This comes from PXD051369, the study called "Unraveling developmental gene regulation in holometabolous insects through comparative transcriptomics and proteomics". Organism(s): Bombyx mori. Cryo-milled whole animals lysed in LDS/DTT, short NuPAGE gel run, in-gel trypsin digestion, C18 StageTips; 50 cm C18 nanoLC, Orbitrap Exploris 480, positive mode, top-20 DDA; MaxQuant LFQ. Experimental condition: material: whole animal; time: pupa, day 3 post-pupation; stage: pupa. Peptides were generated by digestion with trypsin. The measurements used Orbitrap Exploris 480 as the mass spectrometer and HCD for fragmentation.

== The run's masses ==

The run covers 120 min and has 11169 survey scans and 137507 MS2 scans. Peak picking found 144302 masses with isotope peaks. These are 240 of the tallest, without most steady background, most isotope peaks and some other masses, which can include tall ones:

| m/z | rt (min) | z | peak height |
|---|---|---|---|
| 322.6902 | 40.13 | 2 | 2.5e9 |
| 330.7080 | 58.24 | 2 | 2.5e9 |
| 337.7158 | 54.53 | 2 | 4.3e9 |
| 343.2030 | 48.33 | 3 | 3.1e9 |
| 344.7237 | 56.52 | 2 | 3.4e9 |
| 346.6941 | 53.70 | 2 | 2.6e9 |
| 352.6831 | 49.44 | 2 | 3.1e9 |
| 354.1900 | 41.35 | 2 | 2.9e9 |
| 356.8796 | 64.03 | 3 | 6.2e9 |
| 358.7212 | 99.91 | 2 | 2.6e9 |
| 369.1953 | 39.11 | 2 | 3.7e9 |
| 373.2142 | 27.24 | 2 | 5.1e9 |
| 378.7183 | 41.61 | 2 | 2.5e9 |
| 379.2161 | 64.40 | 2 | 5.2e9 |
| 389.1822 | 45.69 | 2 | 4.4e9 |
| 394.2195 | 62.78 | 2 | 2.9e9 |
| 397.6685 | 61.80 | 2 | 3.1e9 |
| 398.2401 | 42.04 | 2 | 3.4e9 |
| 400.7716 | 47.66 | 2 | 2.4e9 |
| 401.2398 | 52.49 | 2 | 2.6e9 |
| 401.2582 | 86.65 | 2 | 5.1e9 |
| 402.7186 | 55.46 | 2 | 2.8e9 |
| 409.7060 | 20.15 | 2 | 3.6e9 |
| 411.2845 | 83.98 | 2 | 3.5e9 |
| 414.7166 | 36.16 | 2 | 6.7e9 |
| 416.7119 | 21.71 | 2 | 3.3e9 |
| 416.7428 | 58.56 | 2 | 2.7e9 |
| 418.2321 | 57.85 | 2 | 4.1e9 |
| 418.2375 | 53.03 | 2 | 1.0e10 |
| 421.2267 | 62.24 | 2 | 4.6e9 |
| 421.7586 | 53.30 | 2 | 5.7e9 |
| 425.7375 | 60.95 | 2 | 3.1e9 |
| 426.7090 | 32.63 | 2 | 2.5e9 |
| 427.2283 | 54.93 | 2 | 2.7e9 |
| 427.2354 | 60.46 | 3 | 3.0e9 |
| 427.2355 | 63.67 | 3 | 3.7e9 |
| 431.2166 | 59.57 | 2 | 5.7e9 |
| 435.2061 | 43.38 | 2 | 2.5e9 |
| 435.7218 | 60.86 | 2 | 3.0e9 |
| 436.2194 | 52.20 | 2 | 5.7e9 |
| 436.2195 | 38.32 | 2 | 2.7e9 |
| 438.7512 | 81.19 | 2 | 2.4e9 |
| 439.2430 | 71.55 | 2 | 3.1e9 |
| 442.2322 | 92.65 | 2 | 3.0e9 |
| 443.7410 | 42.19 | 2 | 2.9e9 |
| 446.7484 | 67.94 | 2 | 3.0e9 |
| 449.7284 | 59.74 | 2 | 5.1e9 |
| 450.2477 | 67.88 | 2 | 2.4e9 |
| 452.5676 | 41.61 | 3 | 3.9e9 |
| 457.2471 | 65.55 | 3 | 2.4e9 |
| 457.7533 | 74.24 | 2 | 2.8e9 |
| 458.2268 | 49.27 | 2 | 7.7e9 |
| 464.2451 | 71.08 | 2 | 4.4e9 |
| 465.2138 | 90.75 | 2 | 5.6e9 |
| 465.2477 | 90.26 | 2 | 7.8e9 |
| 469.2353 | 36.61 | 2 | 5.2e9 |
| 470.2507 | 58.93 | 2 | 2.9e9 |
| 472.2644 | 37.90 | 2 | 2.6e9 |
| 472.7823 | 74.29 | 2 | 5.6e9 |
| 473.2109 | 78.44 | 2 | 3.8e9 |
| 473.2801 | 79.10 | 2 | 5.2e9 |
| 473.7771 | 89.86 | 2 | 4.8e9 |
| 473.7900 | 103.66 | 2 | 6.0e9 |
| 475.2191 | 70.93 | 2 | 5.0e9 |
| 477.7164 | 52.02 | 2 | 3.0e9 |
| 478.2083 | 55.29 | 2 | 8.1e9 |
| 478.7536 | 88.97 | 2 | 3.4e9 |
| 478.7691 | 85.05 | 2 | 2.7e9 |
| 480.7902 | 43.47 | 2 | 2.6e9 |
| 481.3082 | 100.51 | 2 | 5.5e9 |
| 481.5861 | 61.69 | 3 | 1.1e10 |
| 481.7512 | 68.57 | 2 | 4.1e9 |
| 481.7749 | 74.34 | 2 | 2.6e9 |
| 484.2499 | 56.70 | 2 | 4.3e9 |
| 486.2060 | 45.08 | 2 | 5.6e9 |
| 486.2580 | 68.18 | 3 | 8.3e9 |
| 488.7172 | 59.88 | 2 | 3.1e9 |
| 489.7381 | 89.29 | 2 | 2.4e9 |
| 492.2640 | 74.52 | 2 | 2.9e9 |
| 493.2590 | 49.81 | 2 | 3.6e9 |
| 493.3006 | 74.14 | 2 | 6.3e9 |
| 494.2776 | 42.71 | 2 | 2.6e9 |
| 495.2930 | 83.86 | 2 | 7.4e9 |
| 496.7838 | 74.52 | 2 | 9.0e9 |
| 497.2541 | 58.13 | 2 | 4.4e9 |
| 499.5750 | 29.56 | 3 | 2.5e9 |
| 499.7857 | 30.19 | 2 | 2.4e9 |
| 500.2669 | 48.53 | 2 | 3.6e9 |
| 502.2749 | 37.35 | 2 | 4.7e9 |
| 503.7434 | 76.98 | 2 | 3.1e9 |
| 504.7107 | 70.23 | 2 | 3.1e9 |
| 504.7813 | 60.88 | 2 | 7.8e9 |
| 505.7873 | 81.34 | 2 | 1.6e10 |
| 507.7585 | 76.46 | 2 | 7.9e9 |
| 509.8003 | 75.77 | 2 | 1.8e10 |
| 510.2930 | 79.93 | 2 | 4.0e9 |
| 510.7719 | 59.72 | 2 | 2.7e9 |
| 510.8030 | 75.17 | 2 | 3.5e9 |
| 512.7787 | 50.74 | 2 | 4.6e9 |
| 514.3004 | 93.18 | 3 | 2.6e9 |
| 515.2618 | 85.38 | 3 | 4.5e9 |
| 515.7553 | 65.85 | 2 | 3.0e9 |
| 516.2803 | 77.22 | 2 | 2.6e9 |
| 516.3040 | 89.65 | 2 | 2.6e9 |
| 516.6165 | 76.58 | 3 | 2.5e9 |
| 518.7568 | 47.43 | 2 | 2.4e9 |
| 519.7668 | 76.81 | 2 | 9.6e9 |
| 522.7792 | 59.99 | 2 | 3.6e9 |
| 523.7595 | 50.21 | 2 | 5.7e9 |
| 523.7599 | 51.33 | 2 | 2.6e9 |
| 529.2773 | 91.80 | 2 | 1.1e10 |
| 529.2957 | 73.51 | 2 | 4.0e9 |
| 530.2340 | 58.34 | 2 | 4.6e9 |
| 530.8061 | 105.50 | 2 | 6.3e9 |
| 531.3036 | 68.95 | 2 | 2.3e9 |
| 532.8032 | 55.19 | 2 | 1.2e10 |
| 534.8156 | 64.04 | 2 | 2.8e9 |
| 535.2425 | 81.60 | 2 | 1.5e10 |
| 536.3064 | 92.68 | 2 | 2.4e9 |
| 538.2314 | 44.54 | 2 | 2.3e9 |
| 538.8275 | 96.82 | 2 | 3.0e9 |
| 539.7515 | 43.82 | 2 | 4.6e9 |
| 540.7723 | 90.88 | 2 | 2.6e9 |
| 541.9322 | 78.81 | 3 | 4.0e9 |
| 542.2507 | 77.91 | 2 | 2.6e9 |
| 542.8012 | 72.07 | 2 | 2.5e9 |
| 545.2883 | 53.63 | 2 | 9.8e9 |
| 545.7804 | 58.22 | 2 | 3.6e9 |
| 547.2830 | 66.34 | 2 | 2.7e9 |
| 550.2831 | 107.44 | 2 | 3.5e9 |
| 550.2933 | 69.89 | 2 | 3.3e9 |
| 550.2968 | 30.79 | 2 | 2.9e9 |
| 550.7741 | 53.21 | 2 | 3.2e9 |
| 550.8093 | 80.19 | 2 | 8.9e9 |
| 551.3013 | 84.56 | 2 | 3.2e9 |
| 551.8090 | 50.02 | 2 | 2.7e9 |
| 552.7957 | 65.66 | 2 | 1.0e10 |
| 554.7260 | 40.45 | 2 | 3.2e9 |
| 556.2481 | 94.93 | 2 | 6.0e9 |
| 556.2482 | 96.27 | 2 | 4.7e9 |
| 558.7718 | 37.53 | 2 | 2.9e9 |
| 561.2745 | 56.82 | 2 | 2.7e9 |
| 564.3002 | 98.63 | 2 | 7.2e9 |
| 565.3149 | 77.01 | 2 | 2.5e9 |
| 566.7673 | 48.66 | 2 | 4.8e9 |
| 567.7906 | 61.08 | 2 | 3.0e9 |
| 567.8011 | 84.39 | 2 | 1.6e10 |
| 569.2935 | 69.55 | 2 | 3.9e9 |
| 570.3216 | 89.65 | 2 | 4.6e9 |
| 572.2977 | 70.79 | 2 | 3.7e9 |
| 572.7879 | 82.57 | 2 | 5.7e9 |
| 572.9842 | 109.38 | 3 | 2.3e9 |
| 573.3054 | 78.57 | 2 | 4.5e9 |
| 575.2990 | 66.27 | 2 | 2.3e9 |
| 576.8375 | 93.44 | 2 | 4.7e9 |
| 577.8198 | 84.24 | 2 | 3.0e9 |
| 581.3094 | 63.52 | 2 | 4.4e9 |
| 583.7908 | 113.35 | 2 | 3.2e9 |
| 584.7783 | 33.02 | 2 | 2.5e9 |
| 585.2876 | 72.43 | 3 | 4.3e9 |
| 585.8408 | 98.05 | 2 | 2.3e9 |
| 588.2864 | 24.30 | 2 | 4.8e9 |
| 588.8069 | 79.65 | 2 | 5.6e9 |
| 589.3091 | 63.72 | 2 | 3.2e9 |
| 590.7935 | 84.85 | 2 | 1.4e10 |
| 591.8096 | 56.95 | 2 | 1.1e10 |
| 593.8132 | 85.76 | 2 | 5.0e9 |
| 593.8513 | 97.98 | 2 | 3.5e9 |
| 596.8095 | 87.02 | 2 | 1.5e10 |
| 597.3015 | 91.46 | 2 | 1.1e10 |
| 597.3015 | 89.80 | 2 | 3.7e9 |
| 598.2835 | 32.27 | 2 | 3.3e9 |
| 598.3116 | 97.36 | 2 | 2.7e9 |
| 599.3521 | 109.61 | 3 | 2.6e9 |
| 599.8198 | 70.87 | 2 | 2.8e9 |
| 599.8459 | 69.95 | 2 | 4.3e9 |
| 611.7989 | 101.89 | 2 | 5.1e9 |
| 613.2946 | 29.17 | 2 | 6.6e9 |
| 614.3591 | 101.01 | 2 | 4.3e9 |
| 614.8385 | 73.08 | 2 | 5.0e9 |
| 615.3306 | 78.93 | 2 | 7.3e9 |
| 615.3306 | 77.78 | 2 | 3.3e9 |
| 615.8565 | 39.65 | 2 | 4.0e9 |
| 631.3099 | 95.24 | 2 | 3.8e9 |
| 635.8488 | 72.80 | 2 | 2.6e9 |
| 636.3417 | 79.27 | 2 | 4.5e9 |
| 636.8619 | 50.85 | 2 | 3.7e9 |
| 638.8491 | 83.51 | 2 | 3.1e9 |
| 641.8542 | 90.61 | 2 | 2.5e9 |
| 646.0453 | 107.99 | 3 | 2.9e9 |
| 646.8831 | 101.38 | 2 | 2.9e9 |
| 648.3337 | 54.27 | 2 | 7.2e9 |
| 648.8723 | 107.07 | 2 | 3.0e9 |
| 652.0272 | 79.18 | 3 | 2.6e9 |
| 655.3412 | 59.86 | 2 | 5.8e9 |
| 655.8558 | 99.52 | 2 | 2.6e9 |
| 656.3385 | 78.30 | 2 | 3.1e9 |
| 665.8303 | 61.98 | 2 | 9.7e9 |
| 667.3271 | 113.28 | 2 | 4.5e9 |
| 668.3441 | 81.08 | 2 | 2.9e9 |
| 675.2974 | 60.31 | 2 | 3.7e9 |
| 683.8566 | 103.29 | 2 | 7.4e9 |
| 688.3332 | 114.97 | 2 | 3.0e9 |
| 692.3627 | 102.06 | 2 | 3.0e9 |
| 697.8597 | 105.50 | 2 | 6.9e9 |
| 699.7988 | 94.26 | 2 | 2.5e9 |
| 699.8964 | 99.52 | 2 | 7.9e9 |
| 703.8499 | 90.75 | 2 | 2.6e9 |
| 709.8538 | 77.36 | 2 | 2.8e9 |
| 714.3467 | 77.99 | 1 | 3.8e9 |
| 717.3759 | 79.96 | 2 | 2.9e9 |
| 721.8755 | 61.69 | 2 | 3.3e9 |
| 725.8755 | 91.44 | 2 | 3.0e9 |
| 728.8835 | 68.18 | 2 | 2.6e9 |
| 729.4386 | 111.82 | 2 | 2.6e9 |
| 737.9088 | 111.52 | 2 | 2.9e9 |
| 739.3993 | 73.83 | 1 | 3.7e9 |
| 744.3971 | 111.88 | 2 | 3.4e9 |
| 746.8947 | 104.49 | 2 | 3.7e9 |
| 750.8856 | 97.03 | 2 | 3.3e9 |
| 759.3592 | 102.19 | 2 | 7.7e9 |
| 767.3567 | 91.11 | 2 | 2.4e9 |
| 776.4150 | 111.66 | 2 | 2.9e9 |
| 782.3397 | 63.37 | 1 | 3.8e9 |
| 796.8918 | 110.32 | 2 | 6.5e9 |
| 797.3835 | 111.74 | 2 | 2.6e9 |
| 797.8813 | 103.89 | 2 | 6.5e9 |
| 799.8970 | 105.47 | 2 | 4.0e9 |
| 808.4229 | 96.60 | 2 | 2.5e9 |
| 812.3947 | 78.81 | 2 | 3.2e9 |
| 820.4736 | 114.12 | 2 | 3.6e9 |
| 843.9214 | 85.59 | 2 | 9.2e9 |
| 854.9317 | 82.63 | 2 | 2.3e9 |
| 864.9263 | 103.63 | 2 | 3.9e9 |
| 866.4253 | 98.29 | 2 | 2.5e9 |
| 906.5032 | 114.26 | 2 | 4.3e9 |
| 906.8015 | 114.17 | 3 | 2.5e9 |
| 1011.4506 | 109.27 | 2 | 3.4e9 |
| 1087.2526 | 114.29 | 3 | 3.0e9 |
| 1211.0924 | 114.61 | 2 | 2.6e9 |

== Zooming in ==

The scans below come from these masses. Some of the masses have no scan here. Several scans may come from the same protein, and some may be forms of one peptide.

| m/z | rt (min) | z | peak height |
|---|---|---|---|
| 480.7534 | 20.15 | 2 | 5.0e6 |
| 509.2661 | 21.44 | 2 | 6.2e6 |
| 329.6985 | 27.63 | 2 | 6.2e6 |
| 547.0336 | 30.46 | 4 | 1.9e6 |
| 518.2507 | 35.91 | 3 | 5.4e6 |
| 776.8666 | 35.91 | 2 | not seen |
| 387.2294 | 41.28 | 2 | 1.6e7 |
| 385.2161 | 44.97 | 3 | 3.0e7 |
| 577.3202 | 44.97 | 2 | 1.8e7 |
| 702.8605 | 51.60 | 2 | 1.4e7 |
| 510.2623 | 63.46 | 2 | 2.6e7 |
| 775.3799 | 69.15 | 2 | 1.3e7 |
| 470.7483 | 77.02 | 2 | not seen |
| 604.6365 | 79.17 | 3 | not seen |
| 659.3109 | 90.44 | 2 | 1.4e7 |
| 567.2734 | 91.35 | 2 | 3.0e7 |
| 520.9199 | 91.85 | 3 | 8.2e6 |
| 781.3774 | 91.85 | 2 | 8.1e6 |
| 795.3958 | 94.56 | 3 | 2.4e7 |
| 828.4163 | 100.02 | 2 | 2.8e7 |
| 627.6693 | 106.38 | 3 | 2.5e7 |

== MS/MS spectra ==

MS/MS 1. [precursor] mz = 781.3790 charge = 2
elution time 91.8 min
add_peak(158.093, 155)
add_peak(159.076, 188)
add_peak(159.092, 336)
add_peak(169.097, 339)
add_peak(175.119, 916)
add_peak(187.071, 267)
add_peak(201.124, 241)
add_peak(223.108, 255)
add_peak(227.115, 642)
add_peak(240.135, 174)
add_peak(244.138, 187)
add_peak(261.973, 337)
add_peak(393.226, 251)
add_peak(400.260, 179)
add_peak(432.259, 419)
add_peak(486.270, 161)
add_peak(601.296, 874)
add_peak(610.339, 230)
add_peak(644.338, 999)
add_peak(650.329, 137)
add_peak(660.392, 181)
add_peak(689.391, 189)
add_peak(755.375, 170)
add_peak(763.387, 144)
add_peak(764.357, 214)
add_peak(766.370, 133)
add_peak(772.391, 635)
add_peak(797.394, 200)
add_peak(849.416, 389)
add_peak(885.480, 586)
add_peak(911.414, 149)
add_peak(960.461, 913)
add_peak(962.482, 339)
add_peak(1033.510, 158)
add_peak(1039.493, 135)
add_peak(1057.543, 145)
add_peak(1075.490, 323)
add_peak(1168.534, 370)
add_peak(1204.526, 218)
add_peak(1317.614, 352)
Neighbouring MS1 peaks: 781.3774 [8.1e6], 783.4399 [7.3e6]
Annotation: 175.119 y1 | 393.226 y3 | 650.329 y5 | 797.394 y6 | 960.461 y7 | 1075.490 y8 | 1204.526 y9 | 1317.614 y10 | 244.138 b2 | 486.270 b4 | 601.296 b5 | 764.357 b6 | 911.414 b7 | 1039.493 b8 | 1168.534 b9 | 158.093 y1-NH3 | 227.115 b2-NH3
Top hit: SRLEDYFQEFAR selected as M+1 (0.99)
Protein: Guanine nucleotide-binding protein G(s) subunit alpha (A4UIH0)

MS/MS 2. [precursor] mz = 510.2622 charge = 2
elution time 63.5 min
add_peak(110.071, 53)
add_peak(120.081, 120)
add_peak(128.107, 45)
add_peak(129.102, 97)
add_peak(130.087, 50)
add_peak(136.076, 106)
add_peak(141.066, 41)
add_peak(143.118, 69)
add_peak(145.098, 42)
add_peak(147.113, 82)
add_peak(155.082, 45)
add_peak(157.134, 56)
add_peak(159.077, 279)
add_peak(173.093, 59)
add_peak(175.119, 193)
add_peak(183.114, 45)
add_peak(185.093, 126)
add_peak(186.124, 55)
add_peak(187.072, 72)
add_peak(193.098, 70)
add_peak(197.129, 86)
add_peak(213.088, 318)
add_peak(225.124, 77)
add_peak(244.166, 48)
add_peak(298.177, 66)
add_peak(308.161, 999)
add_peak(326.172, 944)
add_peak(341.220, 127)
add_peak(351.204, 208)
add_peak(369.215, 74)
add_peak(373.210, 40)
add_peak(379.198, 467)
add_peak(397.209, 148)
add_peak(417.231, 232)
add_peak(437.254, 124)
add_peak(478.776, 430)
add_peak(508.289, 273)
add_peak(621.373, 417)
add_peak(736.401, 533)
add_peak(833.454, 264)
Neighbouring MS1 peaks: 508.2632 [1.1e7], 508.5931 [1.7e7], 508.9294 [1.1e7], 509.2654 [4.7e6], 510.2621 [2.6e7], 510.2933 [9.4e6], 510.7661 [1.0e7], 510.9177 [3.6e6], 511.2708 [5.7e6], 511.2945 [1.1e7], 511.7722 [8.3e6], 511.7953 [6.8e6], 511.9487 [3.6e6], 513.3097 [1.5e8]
Annotation: 175.119 y1 | 437.254 y3 | 508.289 y4 | 621.373 y5 | 736.401 y6 | 833.454 y7 | 417.231 y7(2+) | 187.072 b2 | 159.077 a2 | 326.172 int. PDL | 397.209 int. APDL | 136.076 Imm-Y
Top hit: DAPDLAYVR (0.99)
Protein: Nuclear protein localization protein 4 homolog (A0A8R2R1P2)

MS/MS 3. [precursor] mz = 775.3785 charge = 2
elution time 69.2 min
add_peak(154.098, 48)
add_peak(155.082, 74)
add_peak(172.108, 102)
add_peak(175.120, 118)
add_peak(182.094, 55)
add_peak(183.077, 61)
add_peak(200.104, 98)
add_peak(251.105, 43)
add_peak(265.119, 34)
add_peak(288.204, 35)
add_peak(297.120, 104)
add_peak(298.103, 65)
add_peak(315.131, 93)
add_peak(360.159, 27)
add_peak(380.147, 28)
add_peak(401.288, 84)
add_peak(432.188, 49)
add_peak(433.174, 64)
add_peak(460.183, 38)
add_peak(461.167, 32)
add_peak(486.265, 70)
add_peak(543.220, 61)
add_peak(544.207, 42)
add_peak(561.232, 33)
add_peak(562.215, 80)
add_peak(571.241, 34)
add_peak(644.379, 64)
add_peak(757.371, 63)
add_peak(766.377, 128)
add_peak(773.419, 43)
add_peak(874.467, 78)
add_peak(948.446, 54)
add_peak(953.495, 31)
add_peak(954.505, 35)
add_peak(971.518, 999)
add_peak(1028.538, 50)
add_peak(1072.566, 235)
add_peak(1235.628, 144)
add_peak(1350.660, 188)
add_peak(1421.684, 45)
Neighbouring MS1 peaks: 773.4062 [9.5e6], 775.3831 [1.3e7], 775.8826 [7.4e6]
Annotation: 175.120 y1 | 288.204 y2 | 401.288 y3 | 644.379 y5 | 773.419 y6 | 874.467 y7 | 971.518 y8 | 486.265 y8(2+) | 1072.566 y9 | 1235.628 y10 | 1350.660 y11 | 1421.684 y12 | 200.104 b2 | 315.131 b3 | 182.094 b2-H2O | 183.077 b2-NH3 | 297.120 b3-H2O | 298.103 b3-NH3 | 460.183 b4-H2O | 461.167 b4-NH3 | 561.232 b5-H2O | 562.215 b5-NH3 | 172.108 a2 | 766.377 prec-H2O(2+) | 265.119 int. YT | 380.147 int. DYT | 571.241 int. PTEQD
Top hit: QADYTPTEQDILR (0.99)
Protein: Guanine nucleotide-binding protein G(s) subunit alpha (A4UIH0)

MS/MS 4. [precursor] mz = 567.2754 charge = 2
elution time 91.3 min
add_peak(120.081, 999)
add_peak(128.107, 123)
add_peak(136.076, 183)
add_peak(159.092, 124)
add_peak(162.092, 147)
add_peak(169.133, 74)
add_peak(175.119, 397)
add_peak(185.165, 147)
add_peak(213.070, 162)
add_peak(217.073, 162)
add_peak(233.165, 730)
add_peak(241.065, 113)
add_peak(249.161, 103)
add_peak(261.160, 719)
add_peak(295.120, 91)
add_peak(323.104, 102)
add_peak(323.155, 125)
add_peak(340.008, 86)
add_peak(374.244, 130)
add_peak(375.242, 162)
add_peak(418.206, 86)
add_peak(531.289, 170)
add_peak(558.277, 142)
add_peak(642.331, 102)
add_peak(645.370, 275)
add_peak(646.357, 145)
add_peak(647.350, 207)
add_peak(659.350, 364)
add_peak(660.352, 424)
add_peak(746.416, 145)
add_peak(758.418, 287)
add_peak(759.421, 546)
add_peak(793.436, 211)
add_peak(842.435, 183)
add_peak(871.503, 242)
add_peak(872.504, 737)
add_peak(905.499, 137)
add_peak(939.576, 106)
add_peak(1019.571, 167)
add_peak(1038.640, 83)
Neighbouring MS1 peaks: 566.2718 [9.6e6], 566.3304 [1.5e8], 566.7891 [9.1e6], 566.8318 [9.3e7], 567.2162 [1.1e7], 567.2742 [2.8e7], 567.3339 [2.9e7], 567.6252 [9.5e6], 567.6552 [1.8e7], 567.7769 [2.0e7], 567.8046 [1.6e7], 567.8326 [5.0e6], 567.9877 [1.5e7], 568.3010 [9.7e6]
Annotation: no ion series assigned
Top hit: no confident match

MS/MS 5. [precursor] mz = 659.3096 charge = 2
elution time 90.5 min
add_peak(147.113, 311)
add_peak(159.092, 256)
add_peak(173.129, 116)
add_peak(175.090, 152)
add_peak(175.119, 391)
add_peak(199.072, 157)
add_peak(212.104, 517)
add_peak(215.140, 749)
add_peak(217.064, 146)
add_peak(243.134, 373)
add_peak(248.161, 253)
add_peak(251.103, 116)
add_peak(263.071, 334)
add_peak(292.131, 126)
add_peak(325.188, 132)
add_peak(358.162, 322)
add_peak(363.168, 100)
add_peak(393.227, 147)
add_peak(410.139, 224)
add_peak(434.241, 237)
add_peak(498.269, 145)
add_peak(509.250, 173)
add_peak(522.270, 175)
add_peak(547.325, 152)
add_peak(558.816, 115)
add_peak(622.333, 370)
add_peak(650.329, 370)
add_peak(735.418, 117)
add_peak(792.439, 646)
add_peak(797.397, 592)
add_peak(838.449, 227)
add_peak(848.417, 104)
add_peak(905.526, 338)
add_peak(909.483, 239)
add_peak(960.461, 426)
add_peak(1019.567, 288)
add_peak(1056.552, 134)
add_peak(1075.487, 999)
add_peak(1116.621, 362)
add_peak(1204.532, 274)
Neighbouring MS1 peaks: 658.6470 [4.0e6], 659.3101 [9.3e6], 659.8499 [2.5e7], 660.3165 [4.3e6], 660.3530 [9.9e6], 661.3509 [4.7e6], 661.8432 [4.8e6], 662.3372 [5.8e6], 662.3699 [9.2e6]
Annotation: 175.119 y1 | 393.227 y3 | 522.270 y4 | 650.329 y5 | 797.397 y6 | 960.461 y7 | 1075.487 y8 | 1204.532 y9 | 243.134 b2 | 358.162 b3 | 215.140 a2
Top hit: LEDYFQEFAR (0.99)
Protein: Guanine nucleotide-binding protein G(s) subunit alpha (A4UIH0)
Probable second peptide in the scan: AMPNLGIIYGNR, 2+, precursor 659.85. Ions: 509.250 y4 | 622.333 y5 | 735.418 y6 | 792.439 y7 | 905.526 y8 | 1019.567 y9 | 1116.621 y10

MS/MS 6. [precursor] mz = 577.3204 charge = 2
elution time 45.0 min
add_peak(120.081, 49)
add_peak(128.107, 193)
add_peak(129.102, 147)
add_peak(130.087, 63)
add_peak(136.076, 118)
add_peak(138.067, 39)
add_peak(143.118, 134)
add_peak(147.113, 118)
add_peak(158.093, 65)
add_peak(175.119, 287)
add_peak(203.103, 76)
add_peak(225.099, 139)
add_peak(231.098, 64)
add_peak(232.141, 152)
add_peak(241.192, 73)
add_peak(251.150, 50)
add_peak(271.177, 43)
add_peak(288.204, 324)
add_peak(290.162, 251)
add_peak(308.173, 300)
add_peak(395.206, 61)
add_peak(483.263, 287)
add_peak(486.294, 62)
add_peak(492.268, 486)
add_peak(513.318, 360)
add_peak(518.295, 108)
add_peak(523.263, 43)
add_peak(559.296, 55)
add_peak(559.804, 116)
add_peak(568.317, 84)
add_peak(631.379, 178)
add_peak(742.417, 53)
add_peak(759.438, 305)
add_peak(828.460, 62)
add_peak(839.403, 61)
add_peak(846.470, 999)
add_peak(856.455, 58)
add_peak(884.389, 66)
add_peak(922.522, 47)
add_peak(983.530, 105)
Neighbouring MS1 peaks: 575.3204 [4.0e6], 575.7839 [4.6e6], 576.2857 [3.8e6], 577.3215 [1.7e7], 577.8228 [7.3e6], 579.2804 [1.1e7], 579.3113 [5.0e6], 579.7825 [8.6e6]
Annotation: 175.119 y1 | 288.204 y2 | 518.295 y4 | 631.379 y5 | 759.438 y6 | 846.470 y7 | 983.530 y8 | 492.268 y8(2+) | 308.173 b3 | 395.206 b4 | 523.263 b5 | 158.093 y1-NH3 | 271.177 y2-NH3 | 742.417 y6-NH3 | 828.460 y7-H2O | 483.263 y8-H2O(2+) | 290.162 b3-H2O | 143.118 a2 | 568.317 prec-H2O(2+) | 203.103 int. TE-CO | 225.099 int. HS | 231.098 int. TE | 251.150 int. LH
Top hit: GLHSQLTEIR (0.99)
Protein: 26S proteasome non-ATPase regulatory subunit 7 (733131, Q1HPL3)

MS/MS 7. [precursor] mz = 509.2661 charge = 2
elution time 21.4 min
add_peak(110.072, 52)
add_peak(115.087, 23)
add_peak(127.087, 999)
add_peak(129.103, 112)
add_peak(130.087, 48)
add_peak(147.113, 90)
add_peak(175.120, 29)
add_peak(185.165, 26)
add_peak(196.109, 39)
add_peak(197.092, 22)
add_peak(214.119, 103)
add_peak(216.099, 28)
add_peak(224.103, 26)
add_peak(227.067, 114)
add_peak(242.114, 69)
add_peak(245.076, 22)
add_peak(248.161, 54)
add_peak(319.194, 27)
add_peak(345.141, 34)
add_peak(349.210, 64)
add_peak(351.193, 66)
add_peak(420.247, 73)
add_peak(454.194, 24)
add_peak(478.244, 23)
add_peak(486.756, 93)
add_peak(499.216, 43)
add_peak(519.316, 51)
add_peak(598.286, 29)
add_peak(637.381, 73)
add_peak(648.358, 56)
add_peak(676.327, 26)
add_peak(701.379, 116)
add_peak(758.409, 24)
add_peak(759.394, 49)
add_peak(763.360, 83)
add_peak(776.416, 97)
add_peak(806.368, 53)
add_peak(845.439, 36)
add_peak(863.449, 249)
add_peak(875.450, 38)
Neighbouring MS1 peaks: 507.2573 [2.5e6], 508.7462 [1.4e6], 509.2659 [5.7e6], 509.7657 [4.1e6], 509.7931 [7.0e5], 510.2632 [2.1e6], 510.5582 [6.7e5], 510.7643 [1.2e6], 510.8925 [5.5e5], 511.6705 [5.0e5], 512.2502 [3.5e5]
Annotation: 147.113 y1 | 248.161 y2 | 349.210 y3 | 420.247 y4 | 519.316 y5 | 648.358 y6 | 776.416 y7 | 863.449 y8 | 242.114 b2 | 499.216 b4 | 598.286 b5 | 129.103 y1-H2O | 130.087 y1-NH3 | 758.409 y7-H2O | 759.394 y7-NH3 | 845.439 y8-H2O | 224.103 b2-H2O | 127.087 a1 | 214.119 a2 | 216.099 int. SQ | 345.141 int. SQE
Top hit: (cam)-PSQEVATTK (0.75)
Protein: 26S proteasome non-ATPase regulatory subunit 7 (733131, Q1HPL3), if the peptide is right

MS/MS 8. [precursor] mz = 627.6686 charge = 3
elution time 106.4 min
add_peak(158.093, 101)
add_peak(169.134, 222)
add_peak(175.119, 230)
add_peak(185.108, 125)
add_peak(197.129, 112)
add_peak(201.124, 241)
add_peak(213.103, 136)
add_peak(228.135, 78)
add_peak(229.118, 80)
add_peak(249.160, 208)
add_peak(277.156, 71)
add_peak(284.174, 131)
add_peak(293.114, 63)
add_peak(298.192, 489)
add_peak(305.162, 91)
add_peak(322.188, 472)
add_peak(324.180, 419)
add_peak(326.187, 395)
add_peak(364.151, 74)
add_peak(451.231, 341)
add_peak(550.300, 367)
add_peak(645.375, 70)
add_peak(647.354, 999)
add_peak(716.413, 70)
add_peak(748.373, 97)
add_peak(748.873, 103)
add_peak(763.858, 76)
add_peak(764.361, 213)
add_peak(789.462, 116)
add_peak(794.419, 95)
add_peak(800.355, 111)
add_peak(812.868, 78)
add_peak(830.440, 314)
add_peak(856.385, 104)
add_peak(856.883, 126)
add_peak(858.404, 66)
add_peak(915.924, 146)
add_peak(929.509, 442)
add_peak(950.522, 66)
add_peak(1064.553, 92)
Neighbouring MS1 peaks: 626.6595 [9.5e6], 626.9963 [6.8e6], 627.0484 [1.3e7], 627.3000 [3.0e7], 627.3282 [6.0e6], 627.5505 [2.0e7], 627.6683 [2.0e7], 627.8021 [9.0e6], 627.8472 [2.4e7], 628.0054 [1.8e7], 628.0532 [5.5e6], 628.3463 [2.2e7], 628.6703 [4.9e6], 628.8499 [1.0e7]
Annotation: 284.174 y2 | 645.375 y5 | 716.413 y6 | 950.522 y8 | 1064.553 y9 | 277.156 b2 | 794.419 y14-NH3(2+) | 249.160 a2
Top hit: IYEALNLNSFAFTLHK (0.90)
Protein: Nuclear protein localization protein 4 homolog (A0A8R2R1P2)

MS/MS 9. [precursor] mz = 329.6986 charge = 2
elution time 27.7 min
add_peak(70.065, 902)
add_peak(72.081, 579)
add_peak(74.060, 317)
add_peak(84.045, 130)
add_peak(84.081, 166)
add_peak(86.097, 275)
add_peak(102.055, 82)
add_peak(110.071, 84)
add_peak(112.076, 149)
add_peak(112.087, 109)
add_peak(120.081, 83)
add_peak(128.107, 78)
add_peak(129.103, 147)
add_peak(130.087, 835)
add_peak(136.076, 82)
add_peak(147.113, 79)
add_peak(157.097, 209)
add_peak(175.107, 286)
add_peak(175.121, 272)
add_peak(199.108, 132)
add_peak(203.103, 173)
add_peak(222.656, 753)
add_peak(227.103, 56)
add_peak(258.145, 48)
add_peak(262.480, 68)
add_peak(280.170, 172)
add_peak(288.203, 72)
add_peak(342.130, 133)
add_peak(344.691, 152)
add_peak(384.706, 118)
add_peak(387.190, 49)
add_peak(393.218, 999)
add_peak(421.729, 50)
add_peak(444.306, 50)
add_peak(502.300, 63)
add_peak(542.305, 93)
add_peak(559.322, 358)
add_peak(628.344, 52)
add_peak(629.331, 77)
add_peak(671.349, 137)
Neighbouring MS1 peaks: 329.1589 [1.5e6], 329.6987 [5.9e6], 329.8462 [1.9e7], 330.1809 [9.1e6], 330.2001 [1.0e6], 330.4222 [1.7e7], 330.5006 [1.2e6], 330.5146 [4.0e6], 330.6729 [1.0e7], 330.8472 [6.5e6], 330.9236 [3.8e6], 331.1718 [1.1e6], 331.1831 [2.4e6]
Annotation: no ion series assigned
Top hit: unassigned

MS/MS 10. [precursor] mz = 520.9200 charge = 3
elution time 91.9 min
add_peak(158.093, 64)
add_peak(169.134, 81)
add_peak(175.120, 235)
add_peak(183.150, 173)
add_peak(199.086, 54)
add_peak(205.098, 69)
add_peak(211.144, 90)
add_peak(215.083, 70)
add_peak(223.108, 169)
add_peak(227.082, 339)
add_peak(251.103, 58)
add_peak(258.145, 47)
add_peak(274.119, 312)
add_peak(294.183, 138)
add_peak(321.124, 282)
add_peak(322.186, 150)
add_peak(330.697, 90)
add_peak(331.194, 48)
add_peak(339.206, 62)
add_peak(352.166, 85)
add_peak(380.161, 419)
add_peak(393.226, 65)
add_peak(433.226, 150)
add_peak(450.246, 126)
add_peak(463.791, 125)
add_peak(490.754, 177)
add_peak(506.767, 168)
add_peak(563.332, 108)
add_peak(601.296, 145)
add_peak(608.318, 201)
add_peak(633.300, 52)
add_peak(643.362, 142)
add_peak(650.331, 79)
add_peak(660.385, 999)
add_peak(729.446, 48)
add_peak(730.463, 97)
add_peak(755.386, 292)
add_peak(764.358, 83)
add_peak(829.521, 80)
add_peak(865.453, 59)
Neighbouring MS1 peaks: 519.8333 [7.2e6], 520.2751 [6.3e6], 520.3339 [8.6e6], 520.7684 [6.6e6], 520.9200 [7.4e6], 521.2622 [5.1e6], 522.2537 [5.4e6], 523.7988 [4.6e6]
Compared with scan 5, the neutral mass is about 243.13 Da heavier. The peaks in common include scan 5's y1, y3 and y5. Moved by the same mass: scan 5's b3 to 601.296 (b5 here).
Annotation: 175.120 y1 | 393.226 y3 | 650.331 y5 | 601.296 b5 | 764.358 b6 | 158.093 y1-NH3 | 633.300 y5-NH3
Top hit: SRLEDYFQEFAR (0.90)
Protein: Guanine nucleotide-binding protein G(s) subunit alpha (A4UIH0)

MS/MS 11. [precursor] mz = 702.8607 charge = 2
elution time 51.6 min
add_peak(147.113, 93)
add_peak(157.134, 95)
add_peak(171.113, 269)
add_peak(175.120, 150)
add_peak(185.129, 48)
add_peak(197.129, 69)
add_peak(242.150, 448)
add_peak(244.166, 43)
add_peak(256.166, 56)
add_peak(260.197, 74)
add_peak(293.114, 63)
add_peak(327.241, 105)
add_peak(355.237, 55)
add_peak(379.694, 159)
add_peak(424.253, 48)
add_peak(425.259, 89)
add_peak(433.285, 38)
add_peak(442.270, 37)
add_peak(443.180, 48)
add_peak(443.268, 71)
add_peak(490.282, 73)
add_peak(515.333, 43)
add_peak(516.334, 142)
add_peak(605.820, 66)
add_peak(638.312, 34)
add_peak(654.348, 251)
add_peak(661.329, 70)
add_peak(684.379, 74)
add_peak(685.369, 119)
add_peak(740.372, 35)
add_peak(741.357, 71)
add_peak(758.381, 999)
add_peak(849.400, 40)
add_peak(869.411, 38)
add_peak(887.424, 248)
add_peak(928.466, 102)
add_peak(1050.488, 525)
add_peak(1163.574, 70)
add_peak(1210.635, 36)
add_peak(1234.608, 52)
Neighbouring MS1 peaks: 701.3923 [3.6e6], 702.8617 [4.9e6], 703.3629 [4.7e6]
Annotation: 175.120 y1 | 661.329 y6 | 758.381 y7 | 379.694 y7(2+) | 887.424 y8 | 1050.488 y9 | 1163.574 y10 | 1234.608 y11 | 171.113 b2 | 242.150 b3 | 355.237 b4 | 740.372 y7-H2O | 741.357 y7-NH3 | 869.411 y8-H2O | 327.241 a4 | 157.134 int. AI-CO | 185.129 int. AI | 256.166 int. AAI | 293.114 int. YE
Top hit: VAAIYEPPQSSSR (0.99)
Protein: Nuclear protein localization protein 4 homolog (A0A8R2R1P2)

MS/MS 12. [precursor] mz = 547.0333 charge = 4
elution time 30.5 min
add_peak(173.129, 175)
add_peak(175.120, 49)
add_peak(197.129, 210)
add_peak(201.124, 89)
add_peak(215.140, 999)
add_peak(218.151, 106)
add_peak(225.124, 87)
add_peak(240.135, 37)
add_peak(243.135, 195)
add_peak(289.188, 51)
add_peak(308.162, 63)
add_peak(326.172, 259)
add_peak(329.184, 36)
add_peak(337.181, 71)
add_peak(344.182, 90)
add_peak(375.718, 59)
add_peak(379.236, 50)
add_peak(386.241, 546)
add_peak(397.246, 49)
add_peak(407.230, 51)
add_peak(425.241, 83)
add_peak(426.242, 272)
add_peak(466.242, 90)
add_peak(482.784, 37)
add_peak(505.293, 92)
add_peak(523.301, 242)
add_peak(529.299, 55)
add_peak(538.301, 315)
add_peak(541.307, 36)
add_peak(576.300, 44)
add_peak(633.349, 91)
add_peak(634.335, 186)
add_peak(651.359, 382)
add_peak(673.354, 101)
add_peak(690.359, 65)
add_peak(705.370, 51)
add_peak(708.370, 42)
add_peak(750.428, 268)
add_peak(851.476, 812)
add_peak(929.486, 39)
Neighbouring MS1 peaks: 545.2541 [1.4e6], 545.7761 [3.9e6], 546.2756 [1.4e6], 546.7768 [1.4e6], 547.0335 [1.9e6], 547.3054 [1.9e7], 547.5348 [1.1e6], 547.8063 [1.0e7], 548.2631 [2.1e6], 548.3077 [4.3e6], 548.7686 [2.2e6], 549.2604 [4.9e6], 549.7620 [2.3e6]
Annotation: 576.300 y6 | 673.354 y7 | 337.181 y7(2+) | 541.307 b10(2+)
Top hit: KPLSESSRPVQSSEPGPSTSK (0.60)
Protein: Nuclear protein localization protein 4 homolog (A0A8R2R1P2), if the peptide is right
Probable second peptide in the scan: EITVQHPAAK, 2+, precursor 547.30. Ions: 218.151 y2 | 243.135 b2 | 289.188 y3 | 344.182 b3 | 386.241 y4 | 523.301 y5 | 651.359 y6 | 708.370 b6 | 750.428 y7 | 851.476 y8

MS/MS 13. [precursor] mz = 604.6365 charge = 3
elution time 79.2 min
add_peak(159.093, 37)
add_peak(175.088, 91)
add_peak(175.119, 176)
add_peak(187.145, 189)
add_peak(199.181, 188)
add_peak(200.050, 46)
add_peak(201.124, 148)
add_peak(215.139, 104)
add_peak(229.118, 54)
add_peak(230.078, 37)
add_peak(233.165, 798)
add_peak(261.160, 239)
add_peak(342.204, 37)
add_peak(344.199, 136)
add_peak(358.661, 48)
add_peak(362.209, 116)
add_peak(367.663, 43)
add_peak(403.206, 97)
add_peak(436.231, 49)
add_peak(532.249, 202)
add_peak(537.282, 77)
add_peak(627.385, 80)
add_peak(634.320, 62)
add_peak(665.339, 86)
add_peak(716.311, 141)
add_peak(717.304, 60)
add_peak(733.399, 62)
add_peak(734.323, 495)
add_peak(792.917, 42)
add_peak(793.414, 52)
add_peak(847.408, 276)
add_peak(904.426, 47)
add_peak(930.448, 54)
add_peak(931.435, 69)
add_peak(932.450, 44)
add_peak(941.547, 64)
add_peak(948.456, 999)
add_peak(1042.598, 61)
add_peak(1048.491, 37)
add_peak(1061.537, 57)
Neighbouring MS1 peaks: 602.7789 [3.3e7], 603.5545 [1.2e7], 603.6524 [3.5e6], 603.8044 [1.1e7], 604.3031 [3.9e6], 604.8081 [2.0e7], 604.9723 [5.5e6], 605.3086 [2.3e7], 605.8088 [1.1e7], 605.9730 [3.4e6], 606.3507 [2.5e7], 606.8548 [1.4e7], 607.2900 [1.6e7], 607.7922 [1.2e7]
Annotation: no ion series assigned
Top hit: no peptide assigned

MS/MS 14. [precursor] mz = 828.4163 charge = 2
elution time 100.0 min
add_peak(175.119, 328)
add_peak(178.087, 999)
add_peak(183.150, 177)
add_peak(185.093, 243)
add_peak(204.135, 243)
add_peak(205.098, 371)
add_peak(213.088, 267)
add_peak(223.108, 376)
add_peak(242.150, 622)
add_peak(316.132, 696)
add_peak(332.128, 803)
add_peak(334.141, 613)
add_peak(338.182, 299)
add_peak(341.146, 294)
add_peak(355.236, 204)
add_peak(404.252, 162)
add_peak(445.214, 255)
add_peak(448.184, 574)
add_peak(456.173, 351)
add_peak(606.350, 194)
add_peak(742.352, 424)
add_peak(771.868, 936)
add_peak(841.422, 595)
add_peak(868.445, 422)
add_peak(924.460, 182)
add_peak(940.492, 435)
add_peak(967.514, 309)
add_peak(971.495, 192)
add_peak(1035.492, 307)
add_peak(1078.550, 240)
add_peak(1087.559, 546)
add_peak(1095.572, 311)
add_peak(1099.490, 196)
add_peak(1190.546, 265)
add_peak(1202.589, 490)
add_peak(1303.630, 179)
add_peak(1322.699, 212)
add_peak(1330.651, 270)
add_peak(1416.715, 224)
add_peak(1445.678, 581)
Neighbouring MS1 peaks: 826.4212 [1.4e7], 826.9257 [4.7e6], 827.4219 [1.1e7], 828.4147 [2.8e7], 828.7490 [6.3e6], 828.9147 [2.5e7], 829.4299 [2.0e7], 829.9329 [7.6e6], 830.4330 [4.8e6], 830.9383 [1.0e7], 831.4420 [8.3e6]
Annotation: no ion series assigned
Top hit: none found

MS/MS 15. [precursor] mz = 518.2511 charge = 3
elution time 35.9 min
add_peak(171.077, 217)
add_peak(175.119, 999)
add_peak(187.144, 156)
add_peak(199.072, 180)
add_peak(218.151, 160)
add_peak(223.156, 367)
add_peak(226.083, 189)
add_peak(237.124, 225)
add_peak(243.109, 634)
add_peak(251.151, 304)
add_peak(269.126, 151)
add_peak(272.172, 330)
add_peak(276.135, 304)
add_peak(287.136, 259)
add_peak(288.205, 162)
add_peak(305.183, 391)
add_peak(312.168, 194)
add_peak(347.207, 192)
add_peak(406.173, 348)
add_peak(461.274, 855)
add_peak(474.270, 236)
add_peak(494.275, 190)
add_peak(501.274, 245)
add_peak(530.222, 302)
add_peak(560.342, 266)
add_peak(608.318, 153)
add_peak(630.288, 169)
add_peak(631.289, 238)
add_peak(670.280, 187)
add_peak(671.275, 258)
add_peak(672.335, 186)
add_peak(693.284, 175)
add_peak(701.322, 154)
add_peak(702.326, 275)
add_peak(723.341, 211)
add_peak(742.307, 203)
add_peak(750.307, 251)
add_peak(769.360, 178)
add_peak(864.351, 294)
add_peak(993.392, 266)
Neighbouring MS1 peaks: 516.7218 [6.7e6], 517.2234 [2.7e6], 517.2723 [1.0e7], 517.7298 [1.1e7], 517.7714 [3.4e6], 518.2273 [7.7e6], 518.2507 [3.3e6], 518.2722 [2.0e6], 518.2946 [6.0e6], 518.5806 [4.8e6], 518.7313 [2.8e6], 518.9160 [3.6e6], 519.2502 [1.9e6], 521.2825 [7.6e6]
Annotation: 218.151 y2 | 305.183 y3 | 461.274 y5 | 560.342 y6 | 530.222 b4 | 693.284 b5 | 750.307 b6 | 864.351 b7 | 993.392 b8 | 269.126 b2-NH3
Top hit: ERDEYGNEVGVSAK (0.90)
Protein: Nuclear protein localization protein 4 homolog (A0A8R2R1P2)

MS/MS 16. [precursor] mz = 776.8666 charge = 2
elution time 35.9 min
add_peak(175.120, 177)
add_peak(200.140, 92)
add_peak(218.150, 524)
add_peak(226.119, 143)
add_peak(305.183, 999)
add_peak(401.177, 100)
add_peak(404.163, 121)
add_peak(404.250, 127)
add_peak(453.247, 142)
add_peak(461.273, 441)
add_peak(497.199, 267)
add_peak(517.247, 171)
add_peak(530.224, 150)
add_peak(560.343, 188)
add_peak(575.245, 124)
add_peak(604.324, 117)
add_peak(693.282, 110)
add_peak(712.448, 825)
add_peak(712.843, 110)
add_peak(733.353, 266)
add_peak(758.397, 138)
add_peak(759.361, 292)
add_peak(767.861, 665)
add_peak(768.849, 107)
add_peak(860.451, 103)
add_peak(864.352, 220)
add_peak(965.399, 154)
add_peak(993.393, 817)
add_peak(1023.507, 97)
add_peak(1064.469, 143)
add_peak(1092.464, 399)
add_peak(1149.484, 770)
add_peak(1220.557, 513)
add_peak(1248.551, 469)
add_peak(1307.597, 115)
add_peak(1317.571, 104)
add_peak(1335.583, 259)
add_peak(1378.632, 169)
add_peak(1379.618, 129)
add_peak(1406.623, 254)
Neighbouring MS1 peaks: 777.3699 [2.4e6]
Same neutral mass as scan 15, in a different charge state and at about the same time. Recurring here: scan 15's b4, b5, b7, b8, y2, y3, y5 and y6.
Annotation: 218.150 y2 | 305.183 y3 | 404.250 y4 | 461.273 y5 | 560.343 y6 | 860.451 y9 | 1023.507 y10 | 401.177 b3 | 530.224 b4 | 693.282 b5 | 864.352 b7 | 993.393 b8 | 497.199 b8(2+) | 1092.464 b9 | 1149.484 b10 | 575.245 b10(2+) | 1248.551 b11 | 1335.583 b12 | 1406.623 b13 | 200.140 y2-H2O | 1317.571 b12-H2O | 965.399 a8 | 1064.469 a9 | 1220.557 a11 | 1307.597 a12 | 1378.632 a13 | 767.861 prec-H2O(2+)
Top hit: ERDEYGNEVGVSAK (0.95)
Protein: Nuclear protein localization protein 4 homolog (A0A8R2R1P2)

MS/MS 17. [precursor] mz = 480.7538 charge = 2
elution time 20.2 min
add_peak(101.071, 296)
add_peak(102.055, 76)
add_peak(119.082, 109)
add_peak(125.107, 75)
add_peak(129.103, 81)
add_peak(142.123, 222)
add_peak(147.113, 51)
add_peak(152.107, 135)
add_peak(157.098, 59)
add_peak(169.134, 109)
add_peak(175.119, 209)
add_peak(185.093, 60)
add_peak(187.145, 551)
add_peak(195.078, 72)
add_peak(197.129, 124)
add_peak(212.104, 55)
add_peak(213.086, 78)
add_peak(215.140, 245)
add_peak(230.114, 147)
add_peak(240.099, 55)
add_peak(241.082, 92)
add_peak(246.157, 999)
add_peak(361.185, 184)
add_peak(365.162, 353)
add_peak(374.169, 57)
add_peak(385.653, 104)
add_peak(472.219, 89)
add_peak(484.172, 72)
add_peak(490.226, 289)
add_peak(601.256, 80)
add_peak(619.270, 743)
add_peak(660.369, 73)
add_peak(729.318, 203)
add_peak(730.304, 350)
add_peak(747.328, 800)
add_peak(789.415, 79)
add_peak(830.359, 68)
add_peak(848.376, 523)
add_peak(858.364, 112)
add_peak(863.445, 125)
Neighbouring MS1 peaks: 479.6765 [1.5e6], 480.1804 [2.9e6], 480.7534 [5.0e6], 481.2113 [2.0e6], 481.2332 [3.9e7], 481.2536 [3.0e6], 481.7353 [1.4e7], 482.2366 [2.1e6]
Annotation: 147.113 y1 | 863.445 y8 | 185.093 b2 | 129.103 y1-H2O | 157.098 a2 | 101.071 Imm-Q | 102.055 Imm-E
Top hit: PSQEVATTK (0.90)
Protein: 26S proteasome non-ATPase regulatory subunit 7 (733131, Q1HPL3)
Probable second peptide in the scan: LTQEEDAR, 2+, precursor 481.23. Ions: 175.119 y1 | 215.140 b2 | 246.157 y2 | 361.185 y3 | 490.226 y4 | 619.270 y5 | 747.328 y6 | 848.376 y7

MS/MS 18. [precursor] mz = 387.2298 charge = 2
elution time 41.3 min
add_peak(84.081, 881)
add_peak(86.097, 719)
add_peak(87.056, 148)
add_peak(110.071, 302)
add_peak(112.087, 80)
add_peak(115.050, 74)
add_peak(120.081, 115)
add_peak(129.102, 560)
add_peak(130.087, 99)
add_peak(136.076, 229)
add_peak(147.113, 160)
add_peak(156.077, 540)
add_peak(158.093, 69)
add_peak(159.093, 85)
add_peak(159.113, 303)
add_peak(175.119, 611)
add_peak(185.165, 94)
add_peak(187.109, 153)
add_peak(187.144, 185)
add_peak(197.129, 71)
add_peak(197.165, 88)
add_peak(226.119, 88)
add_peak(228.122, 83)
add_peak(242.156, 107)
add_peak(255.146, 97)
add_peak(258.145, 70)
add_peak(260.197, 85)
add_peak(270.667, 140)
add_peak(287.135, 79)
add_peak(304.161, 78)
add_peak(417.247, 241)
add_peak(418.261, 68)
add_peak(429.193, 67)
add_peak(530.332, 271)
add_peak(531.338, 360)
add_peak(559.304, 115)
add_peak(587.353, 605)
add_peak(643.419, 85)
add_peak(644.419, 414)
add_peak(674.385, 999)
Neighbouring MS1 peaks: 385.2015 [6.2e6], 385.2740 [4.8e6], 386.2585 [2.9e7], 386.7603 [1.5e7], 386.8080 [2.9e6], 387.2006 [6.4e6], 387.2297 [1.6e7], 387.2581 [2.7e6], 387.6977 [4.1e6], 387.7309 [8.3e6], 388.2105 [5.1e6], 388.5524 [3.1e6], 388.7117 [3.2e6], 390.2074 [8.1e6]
Annotation: 175.119 y1 | 304.161 y2 | 417.247 y3 | 530.332 y4 | 587.353 y5 | 674.385 y6 | 187.109 b2 | 158.093 y1-NH3 | 287.135 y2-NH3 | 226.119 b3-H2O | 159.113 a2 | 258.145 int. SGL | 86.097 Imm-L/I | 112.087 Imm-R-NH3
Top hit: VSGLIER (0.99)
Protein: Nuclear protein localization protein 4 homolog (A0A8R2R1P2)

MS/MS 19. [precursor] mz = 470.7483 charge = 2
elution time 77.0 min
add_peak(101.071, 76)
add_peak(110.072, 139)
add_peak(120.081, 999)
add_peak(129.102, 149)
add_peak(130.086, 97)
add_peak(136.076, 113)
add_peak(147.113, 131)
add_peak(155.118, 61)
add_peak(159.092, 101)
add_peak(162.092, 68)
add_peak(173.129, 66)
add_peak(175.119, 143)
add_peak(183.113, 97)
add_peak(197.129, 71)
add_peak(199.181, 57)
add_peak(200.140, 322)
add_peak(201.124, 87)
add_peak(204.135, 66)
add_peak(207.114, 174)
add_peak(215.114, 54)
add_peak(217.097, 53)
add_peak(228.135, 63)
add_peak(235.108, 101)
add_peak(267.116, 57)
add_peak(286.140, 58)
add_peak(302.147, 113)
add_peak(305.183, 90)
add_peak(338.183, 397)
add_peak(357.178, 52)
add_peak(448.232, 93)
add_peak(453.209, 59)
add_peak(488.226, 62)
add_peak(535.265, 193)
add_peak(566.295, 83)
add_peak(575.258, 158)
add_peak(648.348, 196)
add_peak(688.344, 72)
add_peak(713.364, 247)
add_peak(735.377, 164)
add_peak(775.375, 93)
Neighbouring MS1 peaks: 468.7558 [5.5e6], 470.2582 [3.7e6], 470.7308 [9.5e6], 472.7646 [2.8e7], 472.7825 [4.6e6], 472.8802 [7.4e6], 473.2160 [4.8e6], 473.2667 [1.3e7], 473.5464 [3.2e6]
Annotation: 175.119 y1 | 338.183 y2 | 453.209 y3 | 566.295 y4 | 713.364 y5 | 228.135 b2 | 200.140 a2 | 120.081 Imm-F | 136.076 Imm-Y
Top hit: NLFIDYR (0.99)
Protein: Mitochondrial import inner membrane translocase subunit Tim29 (101744136, A0A8R2AJ66)

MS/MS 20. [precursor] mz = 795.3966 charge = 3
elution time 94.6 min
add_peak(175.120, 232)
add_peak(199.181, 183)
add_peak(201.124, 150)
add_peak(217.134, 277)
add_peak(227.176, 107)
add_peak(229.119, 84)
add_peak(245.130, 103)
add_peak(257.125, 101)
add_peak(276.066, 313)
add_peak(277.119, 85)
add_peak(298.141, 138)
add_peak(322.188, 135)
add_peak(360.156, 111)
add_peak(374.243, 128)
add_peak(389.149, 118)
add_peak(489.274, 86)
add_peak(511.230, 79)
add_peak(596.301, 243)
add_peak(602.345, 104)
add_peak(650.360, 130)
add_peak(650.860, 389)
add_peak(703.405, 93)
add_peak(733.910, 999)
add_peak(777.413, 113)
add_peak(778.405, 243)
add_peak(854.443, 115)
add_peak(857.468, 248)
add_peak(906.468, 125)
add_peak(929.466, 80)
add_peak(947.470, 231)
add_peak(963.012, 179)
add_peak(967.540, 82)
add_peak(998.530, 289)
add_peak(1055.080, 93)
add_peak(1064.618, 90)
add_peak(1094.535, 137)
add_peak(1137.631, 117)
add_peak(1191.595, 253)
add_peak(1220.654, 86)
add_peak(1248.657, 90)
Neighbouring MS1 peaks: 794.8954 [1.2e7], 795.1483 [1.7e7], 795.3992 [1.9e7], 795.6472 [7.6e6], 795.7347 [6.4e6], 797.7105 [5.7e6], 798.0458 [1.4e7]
Annotation: 175.120 y1 | 733.910 y12(2+) | 906.468 y15(2+) | 963.012 y16(2+) | 998.530 y17(2+) | 1055.080 y18(2+) | 276.066 b2 | 389.149 b3
Top hit: DC(cam)IALETDPREELVQQIAQR (0.90)
Protein: Nuclear protein localization protein 4 homolog (A0A8R2R1P2)
Probable second peptide in the scan: IITVHNDDTKETVFESGVPFDETIDGGLK, 4+, precursor 794.89. Ions: 227.176 b2 | 374.243 y4 | 703.405 y7 | 947.470 y9 | 1094.535 y10 | 1191.595 y11

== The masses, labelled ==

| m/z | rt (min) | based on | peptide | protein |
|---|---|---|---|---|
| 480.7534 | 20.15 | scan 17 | PSQEVATTK | 26S proteasome non-ATPase regulatory subunit 7 (Q1HPL3) |
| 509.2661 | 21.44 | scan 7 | (cam)-PSQEVATTK (uncertain) | 26S proteasome non-ATPase regulatory subunit 7 (Q1HPL3), if the peptide is right |
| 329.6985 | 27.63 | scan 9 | unlabelled | - |
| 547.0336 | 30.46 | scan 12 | KPLSESSRPVQSSEPGPSTSK (uncertain) | Nuclear protein localization protein 4 homolog (A0A8R2R1P2), if the peptide is right |
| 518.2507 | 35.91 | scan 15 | ERDEYGNEVGVSAK | Nuclear protein localization protein 4 homolog (A0A8R2R1P2) |
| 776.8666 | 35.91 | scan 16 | ERDEYGNEVGVSAK | Nuclear protein localization protein 4 homolog (A0A8R2R1P2) |
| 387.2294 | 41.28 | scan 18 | VSGLIER | Nuclear protein localization protein 4 homolog (A0A8R2R1P2) |
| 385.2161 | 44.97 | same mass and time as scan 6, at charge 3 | GLHSQLTEIR | 26S proteasome non-ATPase regulatory subunit 7 (Q1HPL3) |
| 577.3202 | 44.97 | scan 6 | GLHSQLTEIR | 26S proteasome non-ATPase regulatory subunit 7 (Q1HPL3) |
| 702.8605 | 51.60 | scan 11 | VAAIYEPPQSSSR | Nuclear protein localization protein 4 homolog (A0A8R2R1P2) |
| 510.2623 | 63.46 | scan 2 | DAPDLAYVR | Nuclear protein localization protein 4 homolog (A0A8R2R1P2) |
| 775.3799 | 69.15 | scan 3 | QADYTPTEQDILR | Guanine nucleotide-binding protein G(s) subunit alpha (A4UIH0) |
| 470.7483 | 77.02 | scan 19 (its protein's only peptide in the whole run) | NLFIDYR | Mitochondrial import inner membrane translocase subunit Tim29 (A0A8R2AJ66) (rests on one peptide) |
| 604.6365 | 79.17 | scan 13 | unlabelled | - |
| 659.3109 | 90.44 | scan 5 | LEDYFQEFAR | Guanine nucleotide-binding protein G(s) subunit alpha (A4UIH0) |
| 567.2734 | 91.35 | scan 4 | unlabelled | - |
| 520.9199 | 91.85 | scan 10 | SRLEDYFQEFAR | Guanine nucleotide-binding protein G(s) subunit alpha (A4UIH0) |
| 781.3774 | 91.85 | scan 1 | SRLEDYFQEFAR selected as M+1 | Guanine nucleotide-binding protein G(s) subunit alpha (A4UIH0) |
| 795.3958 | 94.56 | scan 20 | DC(cam)IALETDPREELVQQIAQR | Nuclear protein localization protein 4 homolog (A0A8R2R1P2) |
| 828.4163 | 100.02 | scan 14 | unlabelled | - |
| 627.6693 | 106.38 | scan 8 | IYEALNLNSFAFTLHK | Nuclear protein localization protein 4 homolog (A0A8R2R1P2) |

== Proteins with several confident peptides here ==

- Scans 1, 3, 5 and 10: 3 peptides of Guanine nucleotide-binding protein G(s) subunit alpha (A4UIH0). These scans cover residues 173-185 and 292-303 of its 380 residues.
- Scans 2, 8, 11, 15, 16, 18 and 20: 6 peptides of Nuclear protein localization protein 4 homolog (A0A8R2R1P2). These scans cover residues 67-82, 177-183, 324-356, 459-467 and 482-495 of its 661 residues. Scan 12 may belong here too.
- Scans 6 and 17: 2 peptides of 26S proteasome non-ATPase regulatory subunit 7 (733131, Q1HPL3). These scans cover residues 2-10 and 207-216 of its 330 residues. Scan 7 may belong here too.